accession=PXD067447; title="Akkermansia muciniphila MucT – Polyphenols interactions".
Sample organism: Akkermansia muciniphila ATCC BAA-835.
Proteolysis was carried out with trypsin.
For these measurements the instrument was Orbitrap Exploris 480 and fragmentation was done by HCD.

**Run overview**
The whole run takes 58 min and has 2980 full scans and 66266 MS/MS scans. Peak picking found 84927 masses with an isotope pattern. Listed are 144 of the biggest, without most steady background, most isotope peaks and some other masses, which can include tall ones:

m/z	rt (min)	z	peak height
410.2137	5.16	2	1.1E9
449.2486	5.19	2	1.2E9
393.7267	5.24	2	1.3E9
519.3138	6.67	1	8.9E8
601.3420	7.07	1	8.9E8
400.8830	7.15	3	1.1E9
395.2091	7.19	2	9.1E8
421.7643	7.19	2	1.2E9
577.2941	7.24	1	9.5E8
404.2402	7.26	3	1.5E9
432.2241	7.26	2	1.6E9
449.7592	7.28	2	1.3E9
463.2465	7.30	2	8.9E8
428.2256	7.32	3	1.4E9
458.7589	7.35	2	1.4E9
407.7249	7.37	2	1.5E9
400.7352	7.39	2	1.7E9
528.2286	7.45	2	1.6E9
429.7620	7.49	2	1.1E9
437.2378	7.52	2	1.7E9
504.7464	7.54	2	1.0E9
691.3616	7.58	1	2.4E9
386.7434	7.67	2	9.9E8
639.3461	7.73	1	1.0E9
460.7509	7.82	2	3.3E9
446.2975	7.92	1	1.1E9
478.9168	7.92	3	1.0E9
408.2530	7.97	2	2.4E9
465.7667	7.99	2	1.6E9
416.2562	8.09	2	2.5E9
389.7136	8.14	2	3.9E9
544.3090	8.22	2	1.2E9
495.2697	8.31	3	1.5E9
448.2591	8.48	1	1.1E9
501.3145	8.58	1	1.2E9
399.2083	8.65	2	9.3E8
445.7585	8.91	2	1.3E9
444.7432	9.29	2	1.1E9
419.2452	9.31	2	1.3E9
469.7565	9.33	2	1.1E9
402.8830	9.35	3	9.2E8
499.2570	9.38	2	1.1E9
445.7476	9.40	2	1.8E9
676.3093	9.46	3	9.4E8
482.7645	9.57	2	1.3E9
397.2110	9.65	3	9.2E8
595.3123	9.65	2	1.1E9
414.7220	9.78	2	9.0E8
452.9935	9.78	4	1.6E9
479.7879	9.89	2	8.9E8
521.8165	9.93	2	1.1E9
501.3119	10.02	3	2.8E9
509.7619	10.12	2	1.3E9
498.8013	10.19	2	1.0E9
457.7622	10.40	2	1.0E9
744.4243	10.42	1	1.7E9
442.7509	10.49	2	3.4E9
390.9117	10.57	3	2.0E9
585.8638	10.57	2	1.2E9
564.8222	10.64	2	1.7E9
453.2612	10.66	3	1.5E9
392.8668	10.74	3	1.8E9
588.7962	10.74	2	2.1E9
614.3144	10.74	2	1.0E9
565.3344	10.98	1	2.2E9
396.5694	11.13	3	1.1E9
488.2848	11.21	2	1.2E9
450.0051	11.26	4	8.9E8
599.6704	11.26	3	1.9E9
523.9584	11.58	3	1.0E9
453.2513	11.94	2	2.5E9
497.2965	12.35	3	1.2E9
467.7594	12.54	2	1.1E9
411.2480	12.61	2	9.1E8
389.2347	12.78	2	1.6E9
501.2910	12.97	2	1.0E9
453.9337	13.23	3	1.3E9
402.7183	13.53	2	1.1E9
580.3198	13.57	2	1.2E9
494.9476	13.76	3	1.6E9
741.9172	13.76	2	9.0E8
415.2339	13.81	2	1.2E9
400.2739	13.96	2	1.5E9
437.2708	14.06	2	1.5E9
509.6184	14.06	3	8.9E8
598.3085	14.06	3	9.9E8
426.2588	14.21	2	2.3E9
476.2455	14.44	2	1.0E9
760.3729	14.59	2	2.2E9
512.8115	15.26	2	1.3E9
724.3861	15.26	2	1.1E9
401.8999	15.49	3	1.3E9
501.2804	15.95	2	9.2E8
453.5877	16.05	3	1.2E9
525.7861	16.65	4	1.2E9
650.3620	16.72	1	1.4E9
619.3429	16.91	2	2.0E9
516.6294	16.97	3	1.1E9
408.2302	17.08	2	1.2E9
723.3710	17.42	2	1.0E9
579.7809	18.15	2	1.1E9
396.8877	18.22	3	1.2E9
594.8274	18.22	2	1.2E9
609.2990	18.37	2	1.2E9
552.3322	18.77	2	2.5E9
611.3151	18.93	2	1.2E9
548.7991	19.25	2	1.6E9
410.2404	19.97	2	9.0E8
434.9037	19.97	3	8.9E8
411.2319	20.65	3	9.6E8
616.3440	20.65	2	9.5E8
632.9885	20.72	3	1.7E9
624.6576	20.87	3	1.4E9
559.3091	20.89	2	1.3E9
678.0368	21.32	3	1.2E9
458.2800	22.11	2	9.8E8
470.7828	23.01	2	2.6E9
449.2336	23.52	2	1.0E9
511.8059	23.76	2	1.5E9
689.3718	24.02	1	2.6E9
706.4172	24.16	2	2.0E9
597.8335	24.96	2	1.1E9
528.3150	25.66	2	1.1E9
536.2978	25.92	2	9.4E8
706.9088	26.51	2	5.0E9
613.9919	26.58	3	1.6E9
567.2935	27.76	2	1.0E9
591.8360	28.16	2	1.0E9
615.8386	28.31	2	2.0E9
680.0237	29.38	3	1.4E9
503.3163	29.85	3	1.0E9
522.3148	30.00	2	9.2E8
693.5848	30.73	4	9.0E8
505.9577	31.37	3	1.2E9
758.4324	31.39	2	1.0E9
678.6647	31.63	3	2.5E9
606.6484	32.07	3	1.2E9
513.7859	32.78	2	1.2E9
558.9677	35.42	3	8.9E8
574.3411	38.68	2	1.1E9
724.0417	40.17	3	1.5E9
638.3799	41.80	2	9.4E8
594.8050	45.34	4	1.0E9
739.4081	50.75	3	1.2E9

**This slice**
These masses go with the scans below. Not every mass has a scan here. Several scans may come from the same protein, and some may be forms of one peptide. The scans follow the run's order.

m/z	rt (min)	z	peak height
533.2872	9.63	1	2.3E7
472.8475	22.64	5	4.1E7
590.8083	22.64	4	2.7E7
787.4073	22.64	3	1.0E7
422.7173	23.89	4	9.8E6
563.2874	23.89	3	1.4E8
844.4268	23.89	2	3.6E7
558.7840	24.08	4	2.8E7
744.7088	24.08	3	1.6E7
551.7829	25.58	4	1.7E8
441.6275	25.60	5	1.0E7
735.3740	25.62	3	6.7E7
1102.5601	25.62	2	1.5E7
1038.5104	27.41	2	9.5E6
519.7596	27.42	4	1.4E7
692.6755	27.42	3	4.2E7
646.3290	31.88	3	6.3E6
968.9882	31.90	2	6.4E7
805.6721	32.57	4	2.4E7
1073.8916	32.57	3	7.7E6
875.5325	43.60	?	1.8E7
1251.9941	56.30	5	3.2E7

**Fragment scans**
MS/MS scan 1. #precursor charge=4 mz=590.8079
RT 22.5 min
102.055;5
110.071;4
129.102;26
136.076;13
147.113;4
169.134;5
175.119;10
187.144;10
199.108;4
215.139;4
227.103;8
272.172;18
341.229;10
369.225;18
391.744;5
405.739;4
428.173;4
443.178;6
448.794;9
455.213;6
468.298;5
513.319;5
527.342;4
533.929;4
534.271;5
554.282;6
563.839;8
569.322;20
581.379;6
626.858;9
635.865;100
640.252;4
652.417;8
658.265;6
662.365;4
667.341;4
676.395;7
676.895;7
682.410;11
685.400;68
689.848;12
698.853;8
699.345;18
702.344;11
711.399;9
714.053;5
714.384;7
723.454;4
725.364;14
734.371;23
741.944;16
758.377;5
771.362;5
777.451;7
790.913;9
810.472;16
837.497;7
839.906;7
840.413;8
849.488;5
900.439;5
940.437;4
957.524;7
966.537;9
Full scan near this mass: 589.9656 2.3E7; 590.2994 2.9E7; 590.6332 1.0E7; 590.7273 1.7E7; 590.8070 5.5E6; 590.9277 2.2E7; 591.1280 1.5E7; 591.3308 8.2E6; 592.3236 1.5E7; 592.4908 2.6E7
What each peak is: 147.113 y1 +K | 662.365 y6 | 758.377 y13(2+) | 839.906 y14(2+) +Y | 341.229 b3 +RAI | 569.322 b5 +PM | 682.410 b6 +I | 667.341 b11(2+) | 533.929 b13(3+) +HE | 129.102 y1-H2O | 102.055 immonium E | 110.071 immonium H | 136.076 immonium Y | 840.413 y14(2+) 13C
Putative peptide: RAIPMIYNKMDHEVQGAMKK
Confidence: good
Source protein: Peptidase M16 domain protein (Amuc_0576, B2UPD6)

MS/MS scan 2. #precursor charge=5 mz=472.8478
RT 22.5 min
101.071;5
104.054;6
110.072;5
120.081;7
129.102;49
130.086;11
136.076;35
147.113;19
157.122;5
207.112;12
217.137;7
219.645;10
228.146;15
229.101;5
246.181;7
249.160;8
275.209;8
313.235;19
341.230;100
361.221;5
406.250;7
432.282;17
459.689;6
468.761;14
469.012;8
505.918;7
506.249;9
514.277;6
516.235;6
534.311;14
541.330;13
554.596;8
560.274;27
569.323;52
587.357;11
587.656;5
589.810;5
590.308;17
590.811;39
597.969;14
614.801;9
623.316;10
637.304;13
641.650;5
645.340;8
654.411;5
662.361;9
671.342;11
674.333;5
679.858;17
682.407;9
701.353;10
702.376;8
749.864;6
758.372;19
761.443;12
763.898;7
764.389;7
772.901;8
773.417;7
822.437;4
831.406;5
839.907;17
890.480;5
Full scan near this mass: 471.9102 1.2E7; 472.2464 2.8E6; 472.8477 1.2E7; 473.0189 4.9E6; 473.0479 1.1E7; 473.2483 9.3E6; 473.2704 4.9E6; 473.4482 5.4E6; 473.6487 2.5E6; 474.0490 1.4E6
Same neutral mass as scan 1, in a different charge state and at about the same time. The peaks in common include scan 1's b3, b5, b6, y1, y6, y13(2+) and y14(2+).
What each peak is: 147.113 y1 +K | 275.209 y2 +K | 406.250 y3 +M | 534.311 y5 +GA | 662.361 y6 +Q | 761.443 y7 +V | 890.480 y8 +E | 514.277 y9(2+) +H | 637.304 y11(2+) +MD | 701.353 y12(2+) +K | 758.372 y13(2+) +N | 505.918 y13(3+) | 839.907 y14(2+) +Y | 560.274 y14(3+) | 597.969 y15(3+) +I | 641.650 y16(3+) +M | 228.146 b2 +RA | 341.230 b3 +I | 219.645 b4(2+) +P | 569.323 b5 +M | 682.407 b6 +I | 129.102 y1-H2O | 130.086 y1-NH3 | 645.340 y6-NH3 | 749.864 y13-NH3(2+) | 313.235 a3 | 541.330 a5 | 654.411 a6 | 590.811 parent(4+) | 229.101 internal PM | 101.071 immonium Q | 104.054 immonium M | 110.072 immonium H | 136.076 immonium Y | 506.249 y13(3+) 13C
Putative peptide: RAIPMIYNKMDHEVQGAMKK
Confidence: firm
Source protein: Peptidase M16 domain protein (Amuc_0576, B2UPD6)

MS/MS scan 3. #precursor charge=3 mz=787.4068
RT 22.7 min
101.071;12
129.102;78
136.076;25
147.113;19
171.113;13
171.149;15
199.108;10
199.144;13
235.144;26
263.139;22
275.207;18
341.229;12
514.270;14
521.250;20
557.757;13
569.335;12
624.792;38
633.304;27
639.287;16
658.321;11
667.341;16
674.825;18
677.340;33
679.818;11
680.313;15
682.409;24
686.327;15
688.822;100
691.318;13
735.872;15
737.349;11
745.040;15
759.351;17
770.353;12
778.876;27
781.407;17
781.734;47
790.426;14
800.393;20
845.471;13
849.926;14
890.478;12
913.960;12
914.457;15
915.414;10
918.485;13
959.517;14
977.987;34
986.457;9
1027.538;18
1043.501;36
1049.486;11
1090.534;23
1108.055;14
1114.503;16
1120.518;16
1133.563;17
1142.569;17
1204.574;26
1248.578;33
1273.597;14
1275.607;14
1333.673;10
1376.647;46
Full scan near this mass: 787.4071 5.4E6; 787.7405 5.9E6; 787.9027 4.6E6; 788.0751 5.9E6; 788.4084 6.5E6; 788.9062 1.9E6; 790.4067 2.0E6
The same neutral mass as scan 1, in a different charge state and at about the same time. The peaks in common include that scan's b3, b6, b11(2+) and y1.
What each peak is: 147.113 y1 +K | 275.207 y2 +K | 890.478 y8 | 1027.538 y9 +H | 514.270 y9(2+) | 1142.569 y10 +D | 1273.597 y11 +M | 341.229 b3 +RAI | 682.409 b6 +PMI | 845.471 b7 +Y | 959.517 b8 +N | 1333.673 b11 +KMD | 667.341 b11(2+) | 735.872 b12(2+) +H | 800.393 b13(2+) +E | 849.926 b14(2+) +V | 913.960 b15(2+) +Q | 977.987 b17(2+) +GA | 1043.501 b18(2+) +M | 129.102 y1-H2O | 781.407 parent-H2O(3+) | 781.734 parent-NH3(3+) | 101.071 immonium Q | 136.076 immonium Y | 914.457 b15(2+) 13C
Putative peptide: RAIPMIYNKMDHEVQGAMKK
Confidence: firm
Source protein: Peptidase M16 domain protein (Amuc_0576, B2UPD6)
Probably mixed in: VVTANGDQLGVMNTR (2+), giving 199.144 b2 | 521.250 y4 | 677.340 y6 | 790.426 y7 | 918.485 y8 | 1090.534 y10 | 1204.574 y11 | 1275.607 y12

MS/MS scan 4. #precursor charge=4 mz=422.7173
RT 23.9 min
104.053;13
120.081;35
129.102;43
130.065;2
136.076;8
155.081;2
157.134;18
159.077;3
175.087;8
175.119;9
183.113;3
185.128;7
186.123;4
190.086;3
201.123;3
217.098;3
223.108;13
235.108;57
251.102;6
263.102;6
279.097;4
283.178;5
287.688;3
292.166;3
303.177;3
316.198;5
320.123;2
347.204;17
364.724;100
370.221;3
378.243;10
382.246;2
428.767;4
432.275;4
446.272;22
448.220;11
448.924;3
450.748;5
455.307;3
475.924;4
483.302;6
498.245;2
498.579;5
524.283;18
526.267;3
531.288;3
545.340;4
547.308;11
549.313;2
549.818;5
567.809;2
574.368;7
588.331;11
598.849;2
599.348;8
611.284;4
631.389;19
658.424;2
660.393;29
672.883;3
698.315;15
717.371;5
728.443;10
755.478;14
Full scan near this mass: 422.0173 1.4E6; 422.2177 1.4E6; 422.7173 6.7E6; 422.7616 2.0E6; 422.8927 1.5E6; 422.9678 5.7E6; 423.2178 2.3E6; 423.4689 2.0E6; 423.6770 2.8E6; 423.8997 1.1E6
What each peak is: 175.119 y1 +R | 347.204 y3 +TA | 446.272 y4 +V | 574.368 y5 +K | 287.688 y5(2+) | 631.389 y6 +G | 316.198 y6(2+) | 728.443 y7 +P | 364.724 y7(2+) | 450.748 y9(2+) +GD | 524.283 y10(2+) +F | 588.331 y11(2+) +K | 475.924 y13(3+) +SY | 263.102 b2 +DF | 235.108 a2 | 155.081 internal PG | 183.113 internal VT-H2O | 186.123 internal GK | 201.123 internal VT | 223.108 internal SY-CO | 251.102 internal SY | 283.178 internal PGK | 292.166 internal YK | 320.123 internal FGD | 382.246 internal PGKV | 448.220 internal KFGD | 526.267 internal FSYK | 120.081 immonium F | 136.076 immonium Y
Putative peptide: DFSYKFGDPGKVTAR
Confidence: firm
Source protein: Peptidase M16 domain protein (Amuc_0576, B2UPD6)

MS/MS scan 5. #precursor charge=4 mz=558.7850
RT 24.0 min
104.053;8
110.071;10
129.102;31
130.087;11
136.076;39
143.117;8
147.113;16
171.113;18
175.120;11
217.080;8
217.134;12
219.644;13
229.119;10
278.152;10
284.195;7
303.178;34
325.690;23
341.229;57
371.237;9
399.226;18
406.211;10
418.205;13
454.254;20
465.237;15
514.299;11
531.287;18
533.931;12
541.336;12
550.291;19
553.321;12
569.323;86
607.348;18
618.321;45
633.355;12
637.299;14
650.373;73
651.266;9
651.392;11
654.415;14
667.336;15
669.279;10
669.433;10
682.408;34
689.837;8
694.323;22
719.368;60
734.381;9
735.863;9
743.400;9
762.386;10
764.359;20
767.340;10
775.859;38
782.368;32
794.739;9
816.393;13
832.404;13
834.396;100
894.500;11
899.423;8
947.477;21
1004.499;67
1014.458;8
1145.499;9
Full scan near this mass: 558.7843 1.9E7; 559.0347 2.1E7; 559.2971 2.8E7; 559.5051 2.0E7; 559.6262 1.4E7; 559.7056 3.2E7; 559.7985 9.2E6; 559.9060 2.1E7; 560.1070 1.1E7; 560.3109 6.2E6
Relative to scan 3, the neutral mass is about 128.09 Da lighter. Shared peaks include that scan's b3, b6, b11(2+), b12(2+) and y1. Shifted by that mass: that scan's y8 to 762.386 (y7 here), y10 to 1014.458 (y9 here), y11 to 1145.499 (y10 here).
What each peak is: 147.113 y1 +K | 278.152 y2 +M | 406.211 y4 +GA | 762.386 y7 +EVQ | 899.423 y8 +H | 1014.458 y9 +D | 1145.499 y10 +M | 637.299 y11(2+) +K | 694.323 y12(2+) +N | 775.859 y13(2+) +Y | 832.404 y14(2+) +I | 341.229 b3 +RAI | 219.644 b4(2+) +P | 569.323 b5 +M | 682.408 b6 +I | 667.336 b11(2+) | 735.863 b12(2+) +H | 533.931 b13(3+) +E | 129.102 y1-H2O | 130.087 y1-NH3 | 767.340 y13-NH3(2+) | 654.415 a6 | 104.053 immonium M | 110.071 immonium H | 136.076 immonium Y
Putative peptide: RAIPMIYNKMDHEVQGAMK
Confidence: firm
Source protein: Peptidase M16 domain protein (Amuc_0576, B2UPD6)
Probably mixed in: LGLDTSLDQR (2+), giving 171.113 b2 | 175.120 y1 | 284.195 b3 | 303.178 y2 | 399.226 b4 | 418.205 y3 | 531.287 y4 | 618.321 y5 | 719.368 y6 | 834.396 y7 | 947.477 y8 | 1004.499 y9

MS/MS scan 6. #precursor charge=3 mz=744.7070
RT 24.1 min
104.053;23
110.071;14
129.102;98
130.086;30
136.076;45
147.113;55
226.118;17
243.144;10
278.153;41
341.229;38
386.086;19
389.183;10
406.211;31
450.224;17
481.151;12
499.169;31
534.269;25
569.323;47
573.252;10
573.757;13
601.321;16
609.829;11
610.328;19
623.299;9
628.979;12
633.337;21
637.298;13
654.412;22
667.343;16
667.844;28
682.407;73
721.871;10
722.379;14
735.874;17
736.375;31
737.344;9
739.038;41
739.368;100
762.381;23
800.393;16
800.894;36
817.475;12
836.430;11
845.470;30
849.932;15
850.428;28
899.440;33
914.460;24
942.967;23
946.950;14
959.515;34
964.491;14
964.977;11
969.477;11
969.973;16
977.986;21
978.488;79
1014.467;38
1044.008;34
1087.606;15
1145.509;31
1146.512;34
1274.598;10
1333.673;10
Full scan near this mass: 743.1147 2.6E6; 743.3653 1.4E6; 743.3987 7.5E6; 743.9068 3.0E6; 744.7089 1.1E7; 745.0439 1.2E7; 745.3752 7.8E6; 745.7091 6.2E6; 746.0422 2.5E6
The same neutral mass as scan 5, at another charge and at about the same time. The peaks in common include that scan's y1, y2, y4, y7, y8, y9, y10 and y11(2+).
What each peak is: 147.113 y1 +K | 278.153 y2 +M | 406.211 y4 +GA | 534.269 y5 +Q | 633.337 y6 +V | 762.381 y7 +E | 899.440 y8 +H | 450.224 y8(2+) | 1014.467 y9 +D | 1145.509 y10 +M | 573.252 y10(2+) | 637.298 y11(2+) +K | 341.229 b3 +RAI | 569.323 b5 +PM | 682.407 b6 +I | 845.470 b7 +Y | 959.515 b8 +N | 1087.606 b9 +K | 609.829 b10(2+) +M | 1333.673 b11 +D | 667.343 b11(2+) | 735.874 b12(2+) +H | 800.393 b13(2+) +E | 849.932 b14(2+) +V | 977.986 b17(2+) +QGA | 129.102 y1-H2O | 130.086 y1-NH3 | 389.183 y4-NH3 | 969.477 b17-NH3(2+) | 654.412 a6 | 817.475 a7 | 739.038 parent-NH3(3+) | 243.144 internal NK | 104.053 immonium M | 110.071 immonium H | 136.076 immonium Y | 573.757 y10(2+) 13C | 739.368 parent-NH3(3+) 13C | 850.428 b14(2+) 13C | 969.973 b17-NH3(2+) 13C | 1146.512 y10 13C
Putative peptide: RAIPMIYNKMDHEVQGAMK
Confidence: firm
Source protein: Peptidase M16 domain protein (Amuc_0576, B2UPD6)

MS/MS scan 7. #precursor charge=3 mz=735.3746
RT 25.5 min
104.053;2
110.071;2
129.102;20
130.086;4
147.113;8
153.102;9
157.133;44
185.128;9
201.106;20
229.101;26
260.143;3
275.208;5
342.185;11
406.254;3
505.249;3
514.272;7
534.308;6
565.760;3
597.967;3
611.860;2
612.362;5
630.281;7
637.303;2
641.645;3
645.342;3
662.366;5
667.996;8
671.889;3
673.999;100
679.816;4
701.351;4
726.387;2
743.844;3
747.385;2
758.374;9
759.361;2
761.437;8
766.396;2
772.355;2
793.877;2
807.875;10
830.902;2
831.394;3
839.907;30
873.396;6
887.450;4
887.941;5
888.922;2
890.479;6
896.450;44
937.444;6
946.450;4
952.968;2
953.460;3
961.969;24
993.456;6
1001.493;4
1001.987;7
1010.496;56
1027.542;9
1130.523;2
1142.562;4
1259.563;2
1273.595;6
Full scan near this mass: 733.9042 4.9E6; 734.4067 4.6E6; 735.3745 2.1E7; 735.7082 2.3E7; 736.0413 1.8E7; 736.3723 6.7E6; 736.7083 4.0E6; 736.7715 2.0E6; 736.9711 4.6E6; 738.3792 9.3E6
Compared with scan 3, the neutral mass is about 156.10 Da lighter. Recurring here: scan 3's y1, y2, y8, y9, y9(2+), y10 and y11. Shifted by that mass: scan 3's b3 to 185.128 (b2 here).
What each peak is: 147.113 y1 +K | 275.208 y2 +K | 534.308 y5 +GAM | 662.366 y6 +Q | 761.437 y7 +V | 890.479 y8 +E | 1027.542 y9 +H | 514.272 y9(2+) | 1142.562 y10 +D | 1273.595 y11 +M | 637.303 y11(2+) | 701.351 y12(2+) +K | 758.374 y13(2+) +N | 839.907 y14(2+) +Y | 896.450 y15(2+) +I | 961.969 y16(2+) +M | 641.645 y16(3+) | 1010.496 y17(2+) +P | 673.999 y17(3+) | 185.128 b2 +AI | 129.102 y1-H2O | 130.086 y1-NH3 | 645.342 y6-NH3 | 830.902 y14-H2O(2+) | 831.394 y14-NH3(2+) | 887.450 y15-H2O(2+) | 887.941 y15-NH3(2+) | 952.968 y16-H2O(2+) | 953.460 y16-NH3(2+) | 1001.493 y17-H2O(2+) | 1001.987 y17-NH3(2+) | 157.133 a2 | 201.106 internal PM-CO | 229.101 internal PM | 260.143 internal KM | 342.185 internal IPM | 505.249 internal PMIY | 747.385 internal PMIYNK | 104.053 immonium M | 110.071 immonium H
Putative peptide: AIPMIYNKMDHEVQGAMKK
Confidence: firm
Source protein: Peptidase M16 domain protein (Amuc_0576, B2UPD6)

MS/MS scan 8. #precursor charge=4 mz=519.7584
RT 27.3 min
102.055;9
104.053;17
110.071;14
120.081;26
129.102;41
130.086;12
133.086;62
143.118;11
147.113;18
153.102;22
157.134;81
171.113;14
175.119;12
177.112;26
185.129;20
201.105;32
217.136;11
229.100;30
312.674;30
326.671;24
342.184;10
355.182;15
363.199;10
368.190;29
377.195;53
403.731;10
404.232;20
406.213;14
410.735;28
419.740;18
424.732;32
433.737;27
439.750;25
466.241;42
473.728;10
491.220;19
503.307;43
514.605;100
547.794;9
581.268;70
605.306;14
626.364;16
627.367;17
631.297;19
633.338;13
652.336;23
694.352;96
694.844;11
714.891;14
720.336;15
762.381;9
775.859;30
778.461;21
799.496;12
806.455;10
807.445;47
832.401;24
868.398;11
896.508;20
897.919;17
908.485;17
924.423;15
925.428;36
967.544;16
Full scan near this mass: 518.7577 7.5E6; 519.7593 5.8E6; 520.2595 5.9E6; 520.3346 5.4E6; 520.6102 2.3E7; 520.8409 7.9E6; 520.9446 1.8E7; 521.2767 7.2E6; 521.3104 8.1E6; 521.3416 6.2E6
Against scan 7, the neutral mass is about 128.10 Da lighter. Shared peaks include that scan's b2 and y1. Shifted by that mass, divided by the ion's charge: that scan's y5 to 406.213 (y4 here), y7 to 633.338 (y6 here), y8 to 762.381 (y7 here), y14(2+) to 775.859 (y13(2+) here), y15(2+) to 832.401 (y14(2+) here).
What each peak is: 147.113 y1 +K | 406.213 y4 +GAM | 633.338 y6 +VQ | 762.381 y7 +E | 775.859 y13(2+) | 832.401 y14(2+) +I | 897.919 y15(2+) +M | 631.297 y16(3+) +P | 473.728 y16(4+) | 185.129 b2 +AI | 129.102 y1-H2O | 130.086 y1-NH3 | 157.134 a2 | 102.055 immonium E | 104.053 immonium M | 110.071 immonium H
Putative peptide: AIPMIYNKMDHEVQGAMK
Confidence: good
Source protein: Peptidase M16 domain protein (Amuc_0576, B2UPD6)
Probably mixed in: MNRLHTLIDGFSR (3+), giving 175.119 y1 | 466.241 y4 | 581.268 y5 | 652.336 b5 | 694.352 y6 | 908.485 y8

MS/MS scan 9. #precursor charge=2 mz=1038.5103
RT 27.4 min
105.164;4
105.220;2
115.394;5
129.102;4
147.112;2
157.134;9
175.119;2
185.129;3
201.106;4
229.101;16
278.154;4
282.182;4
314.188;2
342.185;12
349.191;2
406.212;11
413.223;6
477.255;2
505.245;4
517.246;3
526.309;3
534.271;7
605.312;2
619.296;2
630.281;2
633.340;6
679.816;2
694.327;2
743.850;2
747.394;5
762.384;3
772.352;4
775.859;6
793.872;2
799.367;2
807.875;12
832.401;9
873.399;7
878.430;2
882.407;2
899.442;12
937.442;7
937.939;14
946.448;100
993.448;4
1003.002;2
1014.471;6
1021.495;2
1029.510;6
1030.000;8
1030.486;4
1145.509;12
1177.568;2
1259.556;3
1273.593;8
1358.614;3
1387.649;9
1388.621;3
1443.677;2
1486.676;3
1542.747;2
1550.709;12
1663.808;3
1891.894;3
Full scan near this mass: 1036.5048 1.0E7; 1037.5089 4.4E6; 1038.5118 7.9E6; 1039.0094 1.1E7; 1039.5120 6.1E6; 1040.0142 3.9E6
Same neutral mass as scan 8, at another charge and at about the same time. Shared peaks include scan 8's b2, y1, y4, y6, y7, y13(2+) and y14(2+).
What each peak is: 147.112 y1 +K | 278.154 y2 +M | 349.191 y3 +A | 406.212 y4 +G | 534.271 y5 +Q | 633.340 y6 +V | 762.384 y7 +E | 899.442 y8 +H | 1014.471 y9 +D | 1145.509 y10 +M | 1273.593 y11 +K | 1387.649 y12 +N | 694.327 y12(2+) | 1550.709 y13 +Y | 775.859 y13(2+) | 1663.808 y14 +I | 832.401 y14(2+) | 1891.894 y16 +PM | 946.448 y16(2+) | 185.129 b2 +AI | 282.182 b3 +P | 413.223 b4 +M | 526.309 b5 +I | 1177.568 b10 | 1443.677 b12 +HE | 1542.747 b13 +V | 129.102 y1-H2O | 517.246 y5-NH3 | 882.407 y8-NH3 | 937.442 y16-H2O(2+) | 937.939 y16-NH3(2+) | 157.134 a2 | 1029.510 parent-H2O(2+) | 1030.000 parent-NH3(2+) | 201.106 internal PM-CO | 229.101 internal PM | 342.185 internal IPM | 505.245 internal PMIY | 619.296 internal PMIYN
Putative peptide: AIPMIYNKMDHEVQGAMK
Confidence: firm
Source protein: Peptidase M16 domain protein (Amuc_0576, B2UPD6)

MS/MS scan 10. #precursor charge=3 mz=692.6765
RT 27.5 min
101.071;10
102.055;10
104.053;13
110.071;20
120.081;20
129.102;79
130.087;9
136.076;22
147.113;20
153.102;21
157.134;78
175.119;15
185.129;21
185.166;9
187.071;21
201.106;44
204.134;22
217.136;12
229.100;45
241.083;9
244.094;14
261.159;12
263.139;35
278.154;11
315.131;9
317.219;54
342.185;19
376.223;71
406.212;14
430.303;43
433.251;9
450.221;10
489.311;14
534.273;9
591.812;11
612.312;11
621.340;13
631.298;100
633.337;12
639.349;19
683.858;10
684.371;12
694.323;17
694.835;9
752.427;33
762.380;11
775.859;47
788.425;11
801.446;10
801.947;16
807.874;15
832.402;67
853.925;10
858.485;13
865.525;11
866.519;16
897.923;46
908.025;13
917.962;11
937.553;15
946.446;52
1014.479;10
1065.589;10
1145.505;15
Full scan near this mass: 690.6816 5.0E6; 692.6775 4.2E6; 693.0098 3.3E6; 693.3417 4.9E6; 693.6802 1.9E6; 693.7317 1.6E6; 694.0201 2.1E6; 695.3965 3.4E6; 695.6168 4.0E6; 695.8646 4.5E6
Same neutral mass as scan 9, in a different charge state and at about the same time. The peaks in common include that scan's y6, y7, y9, y10, y12(2+), y13(2+), y14(2+) and y16(2+).
What each peak is: 147.113 y1 +K | 278.154 y2 +M | 406.212 y4 +GA | 534.273 y5 +Q | 633.337 y6 +V | 762.380 y7 +E | 450.221 y8(2+) +H | 1014.479 y9 +D | 1145.505 y10 +M | 694.323 y12(2+) +NK | 775.859 y13(2+) +Y | 832.402 y14(2+) +I | 897.923 y15(2+) +M | 946.446 y16(2+) +P | 631.298 y16(3+) | 185.129 b2 +AI | 129.102 y1-H2O | 130.087 y1-NH3 | 157.134 a2 | 342.185 internal IPM | 101.071 immonium Q | 102.055 immonium E | 104.053 immonium M | 110.071 immonium H | 136.076 immonium Y
Putative peptide: AIPMIYNKMDHEVQGAMK
Confidence: firm
Source protein: Peptidase M16 domain protein (Amuc_0576, B2UPD6)

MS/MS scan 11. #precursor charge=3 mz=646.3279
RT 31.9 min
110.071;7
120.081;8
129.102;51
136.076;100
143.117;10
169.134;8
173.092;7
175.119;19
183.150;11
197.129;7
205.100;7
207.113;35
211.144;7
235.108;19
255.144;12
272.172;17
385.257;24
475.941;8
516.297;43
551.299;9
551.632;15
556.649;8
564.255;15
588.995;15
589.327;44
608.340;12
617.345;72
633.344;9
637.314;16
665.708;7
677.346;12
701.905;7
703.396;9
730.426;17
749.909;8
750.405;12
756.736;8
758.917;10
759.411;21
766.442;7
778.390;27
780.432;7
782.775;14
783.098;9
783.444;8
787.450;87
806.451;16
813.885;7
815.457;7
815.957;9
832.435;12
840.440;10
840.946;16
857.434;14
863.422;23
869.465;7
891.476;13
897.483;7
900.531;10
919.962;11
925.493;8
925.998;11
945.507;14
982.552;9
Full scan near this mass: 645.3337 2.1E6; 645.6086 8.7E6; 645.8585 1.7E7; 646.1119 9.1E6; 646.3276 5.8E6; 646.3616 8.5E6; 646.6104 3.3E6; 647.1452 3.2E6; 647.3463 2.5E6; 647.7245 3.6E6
What each peak is: 175.119 y1 +R | 564.255 y5 | 677.346 y6 +L | 778.390 y7 +T | 891.476 y8 +L
Putative peptide: TETTDLGVTQLTLSNGMR
Confidence: good
Source protein: Peptidase M16 domain protein (Amuc_0576, B2UPD6)
Probably mixed in: YAELRAQLKAEKDYIGLTMLPR (4+), giving 235.108 b2 | 272.172 y2 | 385.257 y3 | 516.297 y4 | 617.345 y5 | 730.426 y6 | 787.450 y7 | 832.435 b7 | 900.531 y8

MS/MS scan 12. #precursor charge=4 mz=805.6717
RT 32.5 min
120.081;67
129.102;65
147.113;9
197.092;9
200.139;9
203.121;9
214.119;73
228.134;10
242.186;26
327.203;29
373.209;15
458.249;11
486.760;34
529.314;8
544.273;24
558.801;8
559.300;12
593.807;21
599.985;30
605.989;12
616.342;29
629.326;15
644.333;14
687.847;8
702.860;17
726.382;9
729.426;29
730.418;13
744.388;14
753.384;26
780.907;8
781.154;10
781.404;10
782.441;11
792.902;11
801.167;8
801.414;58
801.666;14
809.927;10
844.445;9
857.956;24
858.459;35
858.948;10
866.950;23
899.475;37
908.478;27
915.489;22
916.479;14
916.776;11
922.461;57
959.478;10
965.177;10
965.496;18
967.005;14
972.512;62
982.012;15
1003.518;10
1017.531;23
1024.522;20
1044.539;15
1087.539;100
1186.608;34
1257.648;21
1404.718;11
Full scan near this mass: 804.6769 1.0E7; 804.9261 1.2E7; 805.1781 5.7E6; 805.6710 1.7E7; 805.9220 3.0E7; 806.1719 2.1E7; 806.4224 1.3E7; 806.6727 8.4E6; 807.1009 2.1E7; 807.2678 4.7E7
What each peak is: 147.113 y1 +K | 373.209 y3 +PE | 529.314 y4 +R | 616.342 y5 +S | 729.426 y6 +L | 915.489 y8 +GE | 458.249 y8(2+) | 972.512 y9 +G | 486.760 y9(2+) | 1087.539 y10 +D | 544.273 y10(2+) | 1186.608 y11 +V | 593.807 y11(2+) | 1257.648 y12 +A | 629.326 y12(2+) | 1404.718 y13 +F | 702.860 y13(2+) | 753.384 y14(2+) +T | 809.927 y15(2+) +I | 866.950 y16(2+) +N | 967.005 y18(2+) +SI | 1024.522 y19(2+) +D | 922.461 y25(3+) | 780.907 y28(4+) +NLK | 214.119 b2 +VN | 327.203 b3 +L | 782.441 b7 | 1044.539 b9 +FD | 644.333 b11(2+) +KD | 687.847 b12(2+) +S | 744.388 b13(2+) +I | 801.414 b14(2+) +N | 857.956 b15(2+) +I | 908.478 b16(2+) +T | 605.989 b16(3+) | 982.012 b17(2+) +F | 1017.531 b18(2+) +A | 129.102 y1-H2O | 197.092 b2-NH3 | 792.902 b14-NH3(2+) | 899.475 b16-H2O(2+) | 801.167 parent-H2O(4+) | 200.139 internal NL-CO | 228.134 internal NL | 242.186 internal LK | 120.081 immonium F | 781.154 y28(4+) 13C | 781.404 y28(4+) 13C2 | 858.459 b15(2+) 13C
Putative peptide: VNLKPTEFDKDSINITFAVDGGELSRPEK
Confidence: firm
Source protein: Peptidase M16 domain protein (Amuc_0576, B2UPD6)

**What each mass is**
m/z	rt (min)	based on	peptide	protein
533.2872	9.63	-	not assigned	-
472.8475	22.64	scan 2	RAIPMIYNKMDHEVQGAMKK	Peptidase M16 domain protein (B2UPD6)
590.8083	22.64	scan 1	RAIPMIYNKMDHEVQGAMKK	Peptidase M16 domain protein (B2UPD6)
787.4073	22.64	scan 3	RAIPMIYNKMDHEVQGAMKK	Peptidase M16 domain protein (B2UPD6)
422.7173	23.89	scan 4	DFSYKFGDPGKVTAR	Peptidase M16 domain protein (B2UPD6)
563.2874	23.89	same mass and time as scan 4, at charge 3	DFSYKFGDPGKVTAR	Peptidase M16 domain protein (B2UPD6)
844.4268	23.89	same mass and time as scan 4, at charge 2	DFSYKFGDPGKVTAR	Peptidase M16 domain protein (B2UPD6)
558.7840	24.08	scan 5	RAIPMIYNKMDHEVQGAMK	Peptidase M16 domain protein (B2UPD6)
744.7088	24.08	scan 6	RAIPMIYNKMDHEVQGAMK	Peptidase M16 domain protein (B2UPD6)
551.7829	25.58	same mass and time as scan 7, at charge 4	AIPMIYNKMDHEVQGAMKK	Peptidase M16 domain protein (B2UPD6)
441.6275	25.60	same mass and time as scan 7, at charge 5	AIPMIYNKMDHEVQGAMKK	Peptidase M16 domain protein (B2UPD6)
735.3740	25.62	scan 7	AIPMIYNKMDHEVQGAMKK	Peptidase M16 domain protein (B2UPD6)
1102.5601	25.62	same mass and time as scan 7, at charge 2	AIPMIYNKMDHEVQGAMKK	Peptidase M16 domain protein (B2UPD6)
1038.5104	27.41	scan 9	AIPMIYNKMDHEVQGAMK	Peptidase M16 domain protein (B2UPD6)
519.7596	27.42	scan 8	AIPMIYNKMDHEVQGAMK	Peptidase M16 domain protein (B2UPD6)
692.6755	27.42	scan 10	AIPMIYNKMDHEVQGAMK	Peptidase M16 domain protein (B2UPD6)
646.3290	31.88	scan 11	TETTDLGVTQLTLSNGMR	Peptidase M16 domain protein (B2UPD6)
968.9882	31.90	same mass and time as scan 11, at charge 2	TETTDLGVTQLTLSNGMR	Peptidase M16 domain protein (B2UPD6)
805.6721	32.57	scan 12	VNLKPTEFDKDSINITFAVDGGELSRPEK	Peptidase M16 domain protein (B2UPD6)
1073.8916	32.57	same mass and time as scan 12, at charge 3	VNLKPTEFDKDSINITFAVDGGELSRPEK	Peptidase M16 domain protein (B2UPD6)
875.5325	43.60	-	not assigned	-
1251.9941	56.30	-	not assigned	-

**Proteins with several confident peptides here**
- Scans 1, 2, 3, 4, 5, 6, 7, 8, 9, 10, 11 and 12: 7 peptides of Peptidase M16 domain protein (Amuc_0576, B2UPD6). These scans cover residues 475-536 and 618-637 of its 1442 residues.